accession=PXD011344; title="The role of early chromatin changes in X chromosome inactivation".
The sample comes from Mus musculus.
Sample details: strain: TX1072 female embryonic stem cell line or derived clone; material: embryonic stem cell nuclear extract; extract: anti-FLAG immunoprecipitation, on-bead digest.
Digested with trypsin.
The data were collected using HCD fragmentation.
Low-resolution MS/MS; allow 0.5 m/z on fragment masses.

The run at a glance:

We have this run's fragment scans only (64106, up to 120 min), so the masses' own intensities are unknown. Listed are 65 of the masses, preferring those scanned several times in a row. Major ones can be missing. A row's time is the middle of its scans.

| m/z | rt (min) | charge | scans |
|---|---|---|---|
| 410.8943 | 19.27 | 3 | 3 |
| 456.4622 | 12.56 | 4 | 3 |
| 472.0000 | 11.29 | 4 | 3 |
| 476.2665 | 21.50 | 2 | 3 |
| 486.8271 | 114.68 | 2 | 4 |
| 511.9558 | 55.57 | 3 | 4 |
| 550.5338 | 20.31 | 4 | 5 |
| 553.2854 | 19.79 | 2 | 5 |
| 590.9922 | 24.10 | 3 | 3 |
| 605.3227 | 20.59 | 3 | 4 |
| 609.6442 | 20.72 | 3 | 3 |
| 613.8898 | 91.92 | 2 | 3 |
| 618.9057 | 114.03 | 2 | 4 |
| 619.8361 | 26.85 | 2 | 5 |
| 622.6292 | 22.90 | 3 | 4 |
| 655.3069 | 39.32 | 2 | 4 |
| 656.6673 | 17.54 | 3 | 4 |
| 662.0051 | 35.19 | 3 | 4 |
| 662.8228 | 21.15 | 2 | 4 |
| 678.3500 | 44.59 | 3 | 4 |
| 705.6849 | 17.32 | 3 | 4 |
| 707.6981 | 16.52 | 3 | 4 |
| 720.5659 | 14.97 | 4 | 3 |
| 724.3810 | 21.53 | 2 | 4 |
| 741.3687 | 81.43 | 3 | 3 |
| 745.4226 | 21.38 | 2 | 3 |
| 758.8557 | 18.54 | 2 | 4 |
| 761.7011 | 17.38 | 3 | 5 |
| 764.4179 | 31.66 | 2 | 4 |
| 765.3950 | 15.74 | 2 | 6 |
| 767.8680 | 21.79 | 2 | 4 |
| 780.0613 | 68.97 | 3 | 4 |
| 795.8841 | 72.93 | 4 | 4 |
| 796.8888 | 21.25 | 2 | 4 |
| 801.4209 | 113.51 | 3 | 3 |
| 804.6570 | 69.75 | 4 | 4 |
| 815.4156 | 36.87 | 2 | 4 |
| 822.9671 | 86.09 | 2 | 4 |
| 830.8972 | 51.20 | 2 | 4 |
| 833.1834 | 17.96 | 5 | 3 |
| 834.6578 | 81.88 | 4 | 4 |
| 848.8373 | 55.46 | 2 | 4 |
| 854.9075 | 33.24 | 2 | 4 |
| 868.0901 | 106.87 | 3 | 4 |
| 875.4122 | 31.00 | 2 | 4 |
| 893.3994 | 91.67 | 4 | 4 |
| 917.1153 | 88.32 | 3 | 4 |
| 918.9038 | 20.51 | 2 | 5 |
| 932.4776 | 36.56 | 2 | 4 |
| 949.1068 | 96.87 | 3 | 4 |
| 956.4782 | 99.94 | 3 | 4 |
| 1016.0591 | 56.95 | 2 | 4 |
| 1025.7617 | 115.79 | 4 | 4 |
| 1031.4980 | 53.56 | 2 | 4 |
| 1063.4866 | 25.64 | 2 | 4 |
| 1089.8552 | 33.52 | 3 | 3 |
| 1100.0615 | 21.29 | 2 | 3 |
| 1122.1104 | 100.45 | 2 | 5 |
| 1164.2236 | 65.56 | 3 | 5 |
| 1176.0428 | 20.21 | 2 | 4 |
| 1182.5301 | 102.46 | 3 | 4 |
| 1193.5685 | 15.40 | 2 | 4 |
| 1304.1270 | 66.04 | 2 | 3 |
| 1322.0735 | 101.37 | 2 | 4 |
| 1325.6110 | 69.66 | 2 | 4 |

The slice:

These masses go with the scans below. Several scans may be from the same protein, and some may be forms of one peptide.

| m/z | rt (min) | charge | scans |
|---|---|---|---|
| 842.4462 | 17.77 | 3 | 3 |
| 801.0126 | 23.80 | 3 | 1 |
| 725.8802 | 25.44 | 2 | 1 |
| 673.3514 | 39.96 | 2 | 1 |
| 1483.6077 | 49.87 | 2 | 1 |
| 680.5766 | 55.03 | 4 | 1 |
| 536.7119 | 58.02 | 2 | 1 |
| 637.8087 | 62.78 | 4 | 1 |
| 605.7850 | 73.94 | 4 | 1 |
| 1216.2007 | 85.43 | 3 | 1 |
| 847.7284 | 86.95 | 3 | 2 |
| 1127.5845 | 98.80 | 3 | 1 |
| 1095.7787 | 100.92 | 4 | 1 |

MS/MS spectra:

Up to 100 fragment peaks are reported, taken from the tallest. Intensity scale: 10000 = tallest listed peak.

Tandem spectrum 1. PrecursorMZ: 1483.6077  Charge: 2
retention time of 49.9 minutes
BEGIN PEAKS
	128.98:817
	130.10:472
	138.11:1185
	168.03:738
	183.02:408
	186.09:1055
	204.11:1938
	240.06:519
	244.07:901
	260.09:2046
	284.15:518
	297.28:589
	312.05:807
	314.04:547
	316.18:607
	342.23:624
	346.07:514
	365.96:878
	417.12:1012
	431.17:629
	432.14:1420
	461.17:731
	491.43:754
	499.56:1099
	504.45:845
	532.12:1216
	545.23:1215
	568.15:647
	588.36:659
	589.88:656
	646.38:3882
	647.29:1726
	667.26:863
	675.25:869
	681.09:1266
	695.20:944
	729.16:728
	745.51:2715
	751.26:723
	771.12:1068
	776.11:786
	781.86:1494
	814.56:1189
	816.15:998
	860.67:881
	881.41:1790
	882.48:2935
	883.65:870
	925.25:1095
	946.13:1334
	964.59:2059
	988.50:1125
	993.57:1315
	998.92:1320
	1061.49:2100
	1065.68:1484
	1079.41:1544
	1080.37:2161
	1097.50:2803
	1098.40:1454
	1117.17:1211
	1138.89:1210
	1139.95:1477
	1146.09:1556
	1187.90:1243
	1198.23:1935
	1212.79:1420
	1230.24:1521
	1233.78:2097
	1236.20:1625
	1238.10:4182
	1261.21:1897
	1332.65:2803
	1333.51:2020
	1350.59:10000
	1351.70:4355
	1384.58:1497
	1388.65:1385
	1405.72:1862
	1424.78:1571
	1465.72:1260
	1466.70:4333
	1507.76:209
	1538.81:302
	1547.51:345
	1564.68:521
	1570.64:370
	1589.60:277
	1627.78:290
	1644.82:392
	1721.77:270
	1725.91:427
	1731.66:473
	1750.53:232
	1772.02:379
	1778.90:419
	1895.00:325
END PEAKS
Proposed sequence: VTETEDDSDSDSDDDEDDVHVTIGDIK
Posterior probability: 90%
Lower-ranked matches: n/a
From: Pre-mRNA 3'-end-processing factor FIP1 (Fip1l1, Q9D824)
Annotated peaks: 260.09: y2 +IK, 432.14: y4 +GD, 545.23: y5 +I, 646.38: y6 +T, 745.51: y7 +V, 882.48: y8 +H, 1570.64: y14, 431.17: b4, 675.25: b6 +ED, 1079.41: b10, 964.59: y9-NH3, 183.02: b2-H2O, 1061.49: b10-H2O, 883.65: y8 isotope

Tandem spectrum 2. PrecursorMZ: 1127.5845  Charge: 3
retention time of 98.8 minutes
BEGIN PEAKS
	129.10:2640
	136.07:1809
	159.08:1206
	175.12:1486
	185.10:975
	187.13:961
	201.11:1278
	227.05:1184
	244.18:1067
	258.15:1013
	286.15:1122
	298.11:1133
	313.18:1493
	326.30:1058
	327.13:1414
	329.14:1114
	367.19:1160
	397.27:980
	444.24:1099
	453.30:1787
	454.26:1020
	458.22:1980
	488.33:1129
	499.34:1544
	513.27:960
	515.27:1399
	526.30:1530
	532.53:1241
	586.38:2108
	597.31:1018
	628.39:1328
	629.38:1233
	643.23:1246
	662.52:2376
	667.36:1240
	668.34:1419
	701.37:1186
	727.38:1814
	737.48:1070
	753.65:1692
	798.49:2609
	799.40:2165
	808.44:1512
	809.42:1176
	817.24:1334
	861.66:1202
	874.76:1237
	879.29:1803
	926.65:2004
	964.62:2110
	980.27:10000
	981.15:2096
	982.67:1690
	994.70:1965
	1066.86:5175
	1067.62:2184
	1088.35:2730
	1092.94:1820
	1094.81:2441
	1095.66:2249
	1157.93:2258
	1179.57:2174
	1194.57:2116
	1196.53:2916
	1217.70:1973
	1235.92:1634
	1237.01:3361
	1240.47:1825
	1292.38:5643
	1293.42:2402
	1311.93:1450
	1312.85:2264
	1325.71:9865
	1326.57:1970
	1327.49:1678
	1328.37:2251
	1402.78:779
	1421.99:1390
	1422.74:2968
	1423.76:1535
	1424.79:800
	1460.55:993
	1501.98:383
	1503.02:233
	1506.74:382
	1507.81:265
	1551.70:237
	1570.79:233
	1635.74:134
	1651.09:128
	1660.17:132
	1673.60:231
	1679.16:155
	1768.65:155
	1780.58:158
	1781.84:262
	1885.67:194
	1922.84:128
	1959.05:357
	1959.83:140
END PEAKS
Proposed sequence: VKGVDLDAPGSINGVPLLEVDLDSFEDKPWR
Posterior probability: 99%
Lower-ranked matches: n/a
From: Pre-mRNA 3'-end-processing factor FIP1 (Fip1l1, Q9D824)
Annotated peaks: 175.12: y1 +R, 458.22: y3 +PW, 586.38: y4 +K, 701.37: y5 +D, 1179.57: y9, 1506.74: y12 +VDL, 1635.74: y13 +E, 1959.05: y16 +PLL, 980.27: y16++, 1292.38: y23++, 1094.81: y30+++, 499.34: b5, 727.38: b7 +LD, 798.49: b8 +A, 662.52: b14++, 1422.74: b15 +V, 817.24: b17++ +PL, 367.19: b4-NH3, 1501.98: b29-H2O++, 808.44: b17-NH3++ or b17-H2O++, 159.08: imm. W, 1423.76: b15 isotope, 1507.81: y12 isotope

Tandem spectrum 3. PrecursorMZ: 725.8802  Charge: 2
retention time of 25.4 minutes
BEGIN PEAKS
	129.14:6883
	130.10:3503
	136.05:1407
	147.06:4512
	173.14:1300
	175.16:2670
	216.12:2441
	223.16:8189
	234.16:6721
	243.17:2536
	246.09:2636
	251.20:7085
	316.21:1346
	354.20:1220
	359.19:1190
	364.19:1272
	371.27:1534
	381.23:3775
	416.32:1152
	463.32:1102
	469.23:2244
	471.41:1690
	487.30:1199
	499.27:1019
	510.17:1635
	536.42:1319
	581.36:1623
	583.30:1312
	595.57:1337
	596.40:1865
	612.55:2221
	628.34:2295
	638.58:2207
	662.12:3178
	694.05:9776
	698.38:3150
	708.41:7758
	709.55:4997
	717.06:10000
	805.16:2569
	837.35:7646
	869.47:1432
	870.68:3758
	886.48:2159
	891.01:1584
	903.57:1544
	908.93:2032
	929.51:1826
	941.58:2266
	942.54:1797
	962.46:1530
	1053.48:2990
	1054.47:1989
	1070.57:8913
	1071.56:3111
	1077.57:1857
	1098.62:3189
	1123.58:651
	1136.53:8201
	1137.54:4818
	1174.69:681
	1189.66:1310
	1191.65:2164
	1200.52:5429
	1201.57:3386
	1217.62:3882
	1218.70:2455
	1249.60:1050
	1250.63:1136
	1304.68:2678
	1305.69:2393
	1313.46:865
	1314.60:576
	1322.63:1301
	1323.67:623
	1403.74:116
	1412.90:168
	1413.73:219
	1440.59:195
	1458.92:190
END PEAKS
Proposed sequence: LEQTRLEAEFSK
Posterior probability: 99%
Lower-ranked matches: n/a
From: Girdin (Ccdc88a, Q5SNZ0)
Annotated peaks: 147.06: y1 +K, 234.16: y2 +S, 381.23: y3 +F, 510.17: y4 +E, 581.36: y5 +A, 243.17: b2 +LE, 371.27: b3 +Q, 628.34: b5 +TR, 941.58: b8 +LEA, 471.41: b8++, 1070.57: b9 +E, 1217.62: b10 +F, 1304.68: b11 +S, 129.14: y1-H2O, 216.12: y2-H2O, 364.19: y3-NH3, 1191.65: y10-NH3, 354.20: b3-NH3, 1053.48: b9-NH3, 1189.66: a10, 717.06: parent-H2O++, 1054.47: b9-NH3 isotope, 1071.56: b9 isotope, 1218.70: b10 isotope, 1305.69: b11 isotope

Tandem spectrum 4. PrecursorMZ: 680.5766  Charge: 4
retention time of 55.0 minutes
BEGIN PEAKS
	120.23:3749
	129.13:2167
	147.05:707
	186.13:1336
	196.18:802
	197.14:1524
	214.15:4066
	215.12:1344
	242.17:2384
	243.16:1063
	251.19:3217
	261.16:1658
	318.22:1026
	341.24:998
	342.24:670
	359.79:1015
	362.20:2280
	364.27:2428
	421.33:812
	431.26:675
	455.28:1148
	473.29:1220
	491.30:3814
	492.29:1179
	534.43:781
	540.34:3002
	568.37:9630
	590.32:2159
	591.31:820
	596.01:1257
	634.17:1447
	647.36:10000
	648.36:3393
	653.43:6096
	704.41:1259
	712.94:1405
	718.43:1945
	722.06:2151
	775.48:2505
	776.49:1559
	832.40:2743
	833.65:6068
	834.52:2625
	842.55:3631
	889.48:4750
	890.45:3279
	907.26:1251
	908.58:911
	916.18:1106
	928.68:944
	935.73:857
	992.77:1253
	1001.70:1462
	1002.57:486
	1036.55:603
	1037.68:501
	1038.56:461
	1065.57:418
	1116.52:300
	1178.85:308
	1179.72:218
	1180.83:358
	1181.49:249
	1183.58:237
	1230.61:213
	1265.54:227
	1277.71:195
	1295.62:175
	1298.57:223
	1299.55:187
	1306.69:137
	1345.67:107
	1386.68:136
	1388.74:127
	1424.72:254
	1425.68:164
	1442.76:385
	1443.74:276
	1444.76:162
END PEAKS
Proposed sequence: no reliable match

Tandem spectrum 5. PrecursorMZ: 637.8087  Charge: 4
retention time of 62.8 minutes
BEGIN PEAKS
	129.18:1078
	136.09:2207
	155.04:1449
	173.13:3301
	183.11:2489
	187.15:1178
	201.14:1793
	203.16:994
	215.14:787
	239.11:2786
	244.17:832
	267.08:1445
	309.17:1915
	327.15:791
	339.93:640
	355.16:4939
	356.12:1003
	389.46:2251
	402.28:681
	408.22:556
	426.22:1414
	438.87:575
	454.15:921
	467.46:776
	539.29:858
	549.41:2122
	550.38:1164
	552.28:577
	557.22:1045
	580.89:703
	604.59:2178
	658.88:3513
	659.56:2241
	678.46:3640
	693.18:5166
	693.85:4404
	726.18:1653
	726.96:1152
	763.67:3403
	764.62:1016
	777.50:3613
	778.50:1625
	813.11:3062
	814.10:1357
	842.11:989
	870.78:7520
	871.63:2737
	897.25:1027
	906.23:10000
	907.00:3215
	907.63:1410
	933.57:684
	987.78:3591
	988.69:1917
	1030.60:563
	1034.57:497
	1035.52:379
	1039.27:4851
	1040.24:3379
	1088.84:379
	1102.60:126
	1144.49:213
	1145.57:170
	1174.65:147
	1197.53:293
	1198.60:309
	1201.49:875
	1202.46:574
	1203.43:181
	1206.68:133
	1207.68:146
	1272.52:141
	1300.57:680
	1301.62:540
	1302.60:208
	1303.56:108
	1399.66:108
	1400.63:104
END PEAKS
Proposed sequence: EAGDVCYADVYRDGTGVVEFVRK
Posterior probability: 99%
Lower-ranked matches: n/a
From: Serine/arginine-rich splicing factor 1 (Srsf1, Q6PDM2)
Annotated peaks: 402.28: y3 +VRK, 549.41: y4 +F, 678.46: y5 +E, 339.93: y5++, 777.50: y6 +V, 389.46: y6++, 438.87: y7++ +V, 933.57: y8 +G, 467.46: y8++, 1034.57: y9 +T, 1206.68: y11 +DG, 763.67: y13++ +YR, 813.11: y14++ +V, 870.78: y15++ +D, 580.89: y15+++, 906.23: y16++ +A, 987.78: y17++ +Y, 658.88: y17+++, 1039.27: y18++ +C, 693.18: y18+++, 1088.84: y19++ +V, 726.18: y19+++, 201.14: b2 +EA, 187.15: b4++ +GD, 129.18: y1-H2O, 897.25: y16-H2O++, 183.11: b2-H2O, 355.16: b4-H2O, 454.15: b5-H2O, 557.22: b6-H2O, 173.13: a2, 136.09: imm. Y, 356.12: b4-H2O isotope, 778.50: y6 isotope, 1035.52: y9 isotope

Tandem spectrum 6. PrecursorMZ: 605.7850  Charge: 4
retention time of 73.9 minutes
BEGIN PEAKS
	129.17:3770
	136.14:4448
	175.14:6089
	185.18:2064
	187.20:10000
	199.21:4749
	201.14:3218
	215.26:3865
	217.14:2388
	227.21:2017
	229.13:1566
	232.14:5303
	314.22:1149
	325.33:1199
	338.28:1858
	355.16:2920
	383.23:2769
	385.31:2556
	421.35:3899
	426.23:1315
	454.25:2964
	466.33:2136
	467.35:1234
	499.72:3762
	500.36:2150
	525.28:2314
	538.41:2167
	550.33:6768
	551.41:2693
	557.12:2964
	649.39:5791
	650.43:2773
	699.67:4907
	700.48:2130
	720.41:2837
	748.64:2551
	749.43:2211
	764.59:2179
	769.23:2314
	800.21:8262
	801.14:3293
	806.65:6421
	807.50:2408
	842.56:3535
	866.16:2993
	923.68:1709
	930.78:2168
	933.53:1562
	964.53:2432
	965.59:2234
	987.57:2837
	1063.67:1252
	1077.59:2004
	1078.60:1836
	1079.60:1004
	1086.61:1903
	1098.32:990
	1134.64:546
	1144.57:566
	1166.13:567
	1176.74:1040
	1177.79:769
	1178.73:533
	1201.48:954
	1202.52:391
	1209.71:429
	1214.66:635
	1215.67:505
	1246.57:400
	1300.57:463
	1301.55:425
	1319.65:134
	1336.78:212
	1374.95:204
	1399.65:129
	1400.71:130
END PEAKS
Against scan 5, this peptide measures about 128.09 Da lighter. The peaks in common include scan 5's b2 and b4++. Moved by the same mass, divided by the ion's charge: that scan's y4 to 421.35 (y3 here), y5 to 550.33 (y4 here), y6 to 649.39 (y5 here), y6++ to 325.33 (y5++ here), y11 to 1078.60 (y10 here).
Proposed sequence: EAGDVCYADVYRDGTGVVEFVR
Posterior probability: 99%
Lower-ranked matches: n/a
From: Serine/arginine-rich splicing factor 1 (Srsf1, Q6PDM2)
Annotated peaks: 175.14: y1 +R, 421.35: y3 +FV, 550.33: y4 +E, 649.39: y5 +V, 325.33: y5++, 1078.60: y10, 699.67: y12++ +YR, 499.72: y13+++ +V, 806.65: y14++ +D, 923.68: y16++ +YA, 764.59: y21+++, 201.14: b2 +EA, 187.20: b4++ +GD, 355.16: b4-H2O, 454.25: b5-H2O, 720.41: b13-H2O++ or b7-H2O, 136.14: imm. Y, 551.41: y4 isotope, 650.43: y5 isotope, 1079.60: y10 isotope

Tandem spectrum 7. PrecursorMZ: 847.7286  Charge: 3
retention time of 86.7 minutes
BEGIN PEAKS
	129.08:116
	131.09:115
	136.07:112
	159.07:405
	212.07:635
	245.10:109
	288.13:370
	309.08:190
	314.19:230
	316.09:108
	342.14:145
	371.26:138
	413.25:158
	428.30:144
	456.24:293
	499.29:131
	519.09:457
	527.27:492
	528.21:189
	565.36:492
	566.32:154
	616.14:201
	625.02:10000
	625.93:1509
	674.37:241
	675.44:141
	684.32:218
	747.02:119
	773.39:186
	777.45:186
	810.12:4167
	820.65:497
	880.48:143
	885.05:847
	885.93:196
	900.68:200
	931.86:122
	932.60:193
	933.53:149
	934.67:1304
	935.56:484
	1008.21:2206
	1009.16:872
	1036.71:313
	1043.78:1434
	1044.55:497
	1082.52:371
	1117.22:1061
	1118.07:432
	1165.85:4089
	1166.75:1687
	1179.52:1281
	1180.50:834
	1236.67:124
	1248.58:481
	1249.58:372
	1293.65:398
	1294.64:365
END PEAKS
Proposed sequence: GGPPFAFVEFEDPRDAEDAVYGR
Posterior probability: 99%
Lower-ranked matches: n/a
From: Serine/arginine-rich splicing factor 1 (Srsf1, Q6PDM2)
Annotated peaks: 565.36: y5, 1248.58: y11, 625.02: y11++, 820.65: y14++ +FED, 885.05: y15++ +E, 934.67: y16++ +V, 1008.21: y17++ +F, 1043.78: y18++ +A, 1117.22: y19++ +F, 1165.85: y20++ +P, 810.12: y21+++ +P, 212.07: b3 +GGP, 456.24: b5 +PF, 527.27: b6 +A, 674.37: b7 +F, 773.39: b8 +V, 1293.65: b12, 136.07: imm. Y, 528.21: b6 isotope, 566.32: y5 isotope, 1249.58: y11 isotope, 1294.64: b12 isotope

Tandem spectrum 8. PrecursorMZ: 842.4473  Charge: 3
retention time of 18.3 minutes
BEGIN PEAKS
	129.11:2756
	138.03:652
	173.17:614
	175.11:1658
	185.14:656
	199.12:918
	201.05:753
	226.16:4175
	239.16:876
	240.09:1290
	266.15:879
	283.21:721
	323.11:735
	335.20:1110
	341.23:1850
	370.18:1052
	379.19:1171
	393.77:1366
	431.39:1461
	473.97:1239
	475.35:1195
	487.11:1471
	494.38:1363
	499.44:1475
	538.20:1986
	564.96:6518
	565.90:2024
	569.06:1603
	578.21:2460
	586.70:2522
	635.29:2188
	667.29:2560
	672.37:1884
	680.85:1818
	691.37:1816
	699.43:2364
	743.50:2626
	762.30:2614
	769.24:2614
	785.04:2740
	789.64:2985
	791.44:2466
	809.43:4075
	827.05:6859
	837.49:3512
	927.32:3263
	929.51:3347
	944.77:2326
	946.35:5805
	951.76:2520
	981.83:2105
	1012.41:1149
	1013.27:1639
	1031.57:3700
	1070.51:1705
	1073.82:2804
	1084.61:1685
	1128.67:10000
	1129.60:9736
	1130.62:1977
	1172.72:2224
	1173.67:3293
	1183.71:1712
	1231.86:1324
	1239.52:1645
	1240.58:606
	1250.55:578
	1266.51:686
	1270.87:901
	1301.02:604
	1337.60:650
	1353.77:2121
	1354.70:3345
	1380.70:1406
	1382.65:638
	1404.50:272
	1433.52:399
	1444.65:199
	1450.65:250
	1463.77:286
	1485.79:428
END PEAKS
Proposed sequence: QKPAPLPPASNAPQPGSSQQIQQR
Posterior probability: 90%
Lower-ranked matches: n/a
From: Apoptosis-stimulating of p53 protein 1 (Ppp1r13b, Q62415)
Annotated peaks: 175.11: y1 +R, 431.39: y3 +QQ, 672.37: y5 +QI, 1031.57: y9, 1128.67: y10 +P, 564.96: y10++, 1353.77: y12 +PQ, 946.35: y18++, 129.11: b2++ +QK, 1172.72: b12, 586.70: b12++, 699.43: b14++ +PQ, 927.32: b19++, 1239.52: y11-NH3, 239.16: b2-H2O, 240.09: b2-NH3, 1084.61: b11-NH3, 494.38: b10++ or a5, 635.29: b6 or b13++, 1240.58: y11-NH3 isotope

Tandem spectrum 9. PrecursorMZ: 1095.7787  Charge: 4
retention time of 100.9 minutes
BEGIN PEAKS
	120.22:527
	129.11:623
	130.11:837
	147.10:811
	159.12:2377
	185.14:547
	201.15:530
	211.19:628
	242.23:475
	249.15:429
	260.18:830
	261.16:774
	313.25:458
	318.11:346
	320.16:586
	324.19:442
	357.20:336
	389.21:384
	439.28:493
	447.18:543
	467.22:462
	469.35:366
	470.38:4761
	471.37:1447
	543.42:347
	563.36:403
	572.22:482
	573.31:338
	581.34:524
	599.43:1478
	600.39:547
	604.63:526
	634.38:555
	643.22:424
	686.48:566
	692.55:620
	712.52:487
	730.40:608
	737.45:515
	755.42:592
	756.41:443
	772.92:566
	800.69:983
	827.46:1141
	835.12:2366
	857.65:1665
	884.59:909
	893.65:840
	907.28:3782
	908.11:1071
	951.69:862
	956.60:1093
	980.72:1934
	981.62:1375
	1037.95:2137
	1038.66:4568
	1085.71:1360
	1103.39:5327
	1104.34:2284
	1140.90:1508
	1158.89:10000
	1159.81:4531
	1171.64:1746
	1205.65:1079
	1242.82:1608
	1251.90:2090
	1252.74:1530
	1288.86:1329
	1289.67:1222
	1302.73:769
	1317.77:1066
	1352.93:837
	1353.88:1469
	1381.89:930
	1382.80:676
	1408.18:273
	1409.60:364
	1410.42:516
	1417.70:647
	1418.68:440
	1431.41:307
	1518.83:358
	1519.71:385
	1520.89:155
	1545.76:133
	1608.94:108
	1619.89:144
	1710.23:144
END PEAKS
Proposed sequence: AAVAAHIQEVTHNQENVFDLQWMEVTDMSQEDIEPLLK isolated at M+1
Posterior probability: 30%
Lower-ranked matches: AAVAAHIQEVTHN(+0.98)QENVFDLQWMEVTDMSQEDIEPLLK, probability 15%; AAVAAHIQEVTHNQ(+0.98)ENVFDLQWMEVTDMSQEDIEPLLK, probability 15%; AAVAAHIQ(+0.98)EVTHNQENVFDLQWMEVTDMSQEDIEPLLK, probability 10%
From: Girdin (Ccdc88a, Q5SNZ0), if the peptide is right
Annotated peaks, taking the likeliest candidate: 147.10: y1 +K, 260.18: y2 +L, 470.38: y4 +PL, 599.43: y5 +E, 712.52: y6 +I, 827.46: y7 +D, 956.60: y8 +E, 1171.64: y10 +SQ, 1302.73: y11 +M, 1417.70: y12 +D, 1518.83: y13 +T, 313.25: b4, 634.38: b7 +AHI, 800.69: b15++, 857.65: b16++ +N, 907.28: b17++ +V, 980.72: b18++ +F, 1037.95: b19++ +D, 1158.89: b21++ +LQ, 1251.90: b22++ +W, 835.12: b22+++, 1431.41: b25++ +MEV, 129.11: y1-H2O, 130.11: y1-NH3, 581.34: y5-H2O, 1085.71: b20-H2O++, 1242.82: b22-H2O++, 1381.89: b24++ or y23-H2O++, 120.22: imm. F, 159.12: imm. W, 471.37: y4 isotope, 600.39: y5 isotope, 1418.68: y12 isotope

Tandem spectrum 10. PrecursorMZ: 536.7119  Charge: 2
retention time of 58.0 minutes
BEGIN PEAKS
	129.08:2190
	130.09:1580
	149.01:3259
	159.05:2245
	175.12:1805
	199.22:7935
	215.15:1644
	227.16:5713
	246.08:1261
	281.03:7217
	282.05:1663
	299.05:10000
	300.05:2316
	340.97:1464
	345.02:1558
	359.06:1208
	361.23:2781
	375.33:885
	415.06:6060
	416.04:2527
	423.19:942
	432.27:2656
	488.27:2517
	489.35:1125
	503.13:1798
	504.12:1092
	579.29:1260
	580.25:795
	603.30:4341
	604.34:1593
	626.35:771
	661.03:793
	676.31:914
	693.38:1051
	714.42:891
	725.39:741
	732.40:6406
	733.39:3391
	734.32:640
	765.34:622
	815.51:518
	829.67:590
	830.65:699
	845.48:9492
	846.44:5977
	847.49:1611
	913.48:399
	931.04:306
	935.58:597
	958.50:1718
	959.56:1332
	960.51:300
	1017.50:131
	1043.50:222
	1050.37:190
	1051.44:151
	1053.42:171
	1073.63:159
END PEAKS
Proposed sequence: no confident match

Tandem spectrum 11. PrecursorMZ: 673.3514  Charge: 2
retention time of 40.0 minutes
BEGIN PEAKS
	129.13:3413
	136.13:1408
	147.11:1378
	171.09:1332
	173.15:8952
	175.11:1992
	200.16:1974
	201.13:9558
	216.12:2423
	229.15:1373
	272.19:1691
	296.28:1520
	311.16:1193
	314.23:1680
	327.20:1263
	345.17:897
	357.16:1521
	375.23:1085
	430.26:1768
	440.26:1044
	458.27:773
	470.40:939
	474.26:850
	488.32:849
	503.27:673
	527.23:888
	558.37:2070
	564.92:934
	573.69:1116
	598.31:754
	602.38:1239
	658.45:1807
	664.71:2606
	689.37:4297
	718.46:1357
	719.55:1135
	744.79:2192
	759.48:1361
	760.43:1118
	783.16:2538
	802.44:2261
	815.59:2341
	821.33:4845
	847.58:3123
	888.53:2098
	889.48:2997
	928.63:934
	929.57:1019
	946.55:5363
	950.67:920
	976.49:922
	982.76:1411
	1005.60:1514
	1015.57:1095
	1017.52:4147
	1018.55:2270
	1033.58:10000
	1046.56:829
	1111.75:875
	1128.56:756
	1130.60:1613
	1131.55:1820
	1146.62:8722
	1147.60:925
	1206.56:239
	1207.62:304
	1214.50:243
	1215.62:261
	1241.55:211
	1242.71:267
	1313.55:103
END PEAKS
Proposed sequence: NTIEETGILAER
Posterior probability: 90%
Lower-ranked matches: n/a
From: Laminin subunit gamma-1 (Lamc1, P02468)
Annotated peaks: 175.11: y1 +R, 375.23: y3 +AE, 488.32: y4 +L, 658.45: y6 +GI, 759.48: y7 +T, 888.53: y8 +E, 1017.52: y9 +E, 1130.60: y10 +I, 216.12: b2 +NT, 458.27: b4 +IE, 357.16: y3-H2O, 1214.50: y11-NH3, 311.16: b3-H2O, 440.26: b4-H2O, 430.26: a4, 1018.55: y9 isotope

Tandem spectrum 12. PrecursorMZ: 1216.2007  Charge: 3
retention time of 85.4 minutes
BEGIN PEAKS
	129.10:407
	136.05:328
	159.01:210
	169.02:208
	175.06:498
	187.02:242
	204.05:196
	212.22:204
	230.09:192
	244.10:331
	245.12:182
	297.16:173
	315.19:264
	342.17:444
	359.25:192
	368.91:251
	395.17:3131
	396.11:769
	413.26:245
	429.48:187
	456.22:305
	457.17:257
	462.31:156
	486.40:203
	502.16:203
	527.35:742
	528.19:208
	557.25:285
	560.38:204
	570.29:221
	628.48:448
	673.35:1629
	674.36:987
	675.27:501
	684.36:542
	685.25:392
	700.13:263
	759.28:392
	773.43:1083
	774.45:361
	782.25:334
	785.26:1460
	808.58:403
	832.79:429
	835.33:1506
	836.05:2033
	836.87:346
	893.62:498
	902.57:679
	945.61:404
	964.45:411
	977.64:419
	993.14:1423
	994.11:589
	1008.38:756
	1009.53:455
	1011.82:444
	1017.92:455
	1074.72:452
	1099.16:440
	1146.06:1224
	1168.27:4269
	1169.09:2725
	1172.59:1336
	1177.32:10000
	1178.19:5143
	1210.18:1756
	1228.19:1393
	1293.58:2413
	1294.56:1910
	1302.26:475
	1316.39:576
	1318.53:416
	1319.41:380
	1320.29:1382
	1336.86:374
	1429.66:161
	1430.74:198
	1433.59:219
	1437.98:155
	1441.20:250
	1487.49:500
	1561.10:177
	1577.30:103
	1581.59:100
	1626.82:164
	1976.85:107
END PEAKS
Proposed sequence: GGPPFAFVEFEDPRDAEDAVYGRDGYDYDGYR isolated at M+1
Posterior probability: 90%
Lower-ranked matches: n/a
From: Serine/arginine-rich splicing factor 1 (Srsf1, Q6PDM2)
Annotated peaks: 175.06: y1 +R, 395.17: y3 +GY, 673.35: y5 +YD, 1008.38: y8 +GYD, 835.33: y14++, 993.14: y17++ +AED, 1177.32: y20++ +PRD, 785.26: y20+++, 212.22: b3 +GGP, 456.22: b5 +PF, 527.35: b6 +A, 773.43: b8 +FV, 902.57: b9 +E, 1293.58: b12 +FED, 1976.85: b18, 1487.49: b27++, 1318.53: y11-H2O, 1168.27: y20-H2O++, 1210.18: parent-H2O+++, 136.05: imm. Y, 396.11: y3 isotope, 528.19: b6 isotope, 774.45: b8 isotope, 1009.53: y8 isotope, 1294.56: b12 isotope, 1319.41: y11-H2O isotope

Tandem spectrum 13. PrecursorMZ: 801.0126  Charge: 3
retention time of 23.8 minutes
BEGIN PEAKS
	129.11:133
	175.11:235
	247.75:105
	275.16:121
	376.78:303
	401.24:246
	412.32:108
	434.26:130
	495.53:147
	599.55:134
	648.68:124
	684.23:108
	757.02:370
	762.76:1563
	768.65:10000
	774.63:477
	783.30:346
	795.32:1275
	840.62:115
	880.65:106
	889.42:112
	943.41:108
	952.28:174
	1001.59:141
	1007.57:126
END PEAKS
Proposed sequence: ERDHSPTPSVFNS(+79.97)DEERYR
Posterior probability: 75%
Lower-ranked matches: ERDHSPTPS(+79.97)VFNSDEERYR, probability 5%; ERDHS(+79.97)PTPSVFNSDEERYR, probability 5%
The peaks do not settle the modification site.
From: Pre-mRNA 3'-end-processing factor FIP1 (Fip1l1, Q9D824)
Annotated peaks, taking the likeliest candidate: 175.11: y1 +R, 376.78: y5++, 401.24: b3 +ERD, 1007.57: b9, 768.65: parent-H3PO4+++

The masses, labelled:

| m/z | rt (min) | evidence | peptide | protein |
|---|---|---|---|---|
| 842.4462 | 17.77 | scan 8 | QKPAPLPPASNAPQPGSSQQIQQR | Ppp1r13b |
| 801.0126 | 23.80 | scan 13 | ERDHSPTPSVFNS(+79.97)DEERYR (site uncertain) | Fip1l1 |
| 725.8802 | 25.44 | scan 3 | LEQTRLEAEFSK | Ccdc88a |
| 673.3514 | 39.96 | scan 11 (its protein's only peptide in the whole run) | NTIEETGILAER | Lamc1 (rests on one peptide) |
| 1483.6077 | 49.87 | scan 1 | VTETEDDSDSDSDDDEDDVHVTIGDIK | Fip1l1 |
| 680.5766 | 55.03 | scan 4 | not assigned | - |
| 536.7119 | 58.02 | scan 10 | not assigned | - |
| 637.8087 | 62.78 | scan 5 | EAGDVCYADVYRDGTGVVEFVRK | Srsf1 |
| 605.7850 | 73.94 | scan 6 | EAGDVCYADVYRDGTGVVEFVR | Srsf1 |
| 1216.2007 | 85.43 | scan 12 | GGPPFAFVEFEDPRDAEDAVYGRDGYDYDGYR isolated at M+1 | Srsf1 |
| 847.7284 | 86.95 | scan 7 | GGPPFAFVEFEDPRDAEDAVYGR | Srsf1 |
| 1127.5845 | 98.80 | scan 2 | VKGVDLDAPGSINGVPLLEVDLDSFEDKPWR | Fip1l1 |
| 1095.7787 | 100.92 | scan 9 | AAVAAHIQEVTHNQENVFDLQWMEVTDMSQEDIEPLLK isolated at M+1 (only a guess) | Ccdc88a, if the peptide is right |

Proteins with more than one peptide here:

- Scans 1, 2 and 13: 3 peptides of Pre-mRNA 3'-end-processing factor FIP1 (Fip1l1, Q9D824). These scans cover residues 77-103, 135-165 and 475-493 of its 581 residues.
- Scans 5, 6, 7 and 12: 4 peptides of Serine/arginine-rich splicing factor 1 (Srsf1, Q6PDM2). These scans cover residues 52-83 and 143-165 of its 248 residues.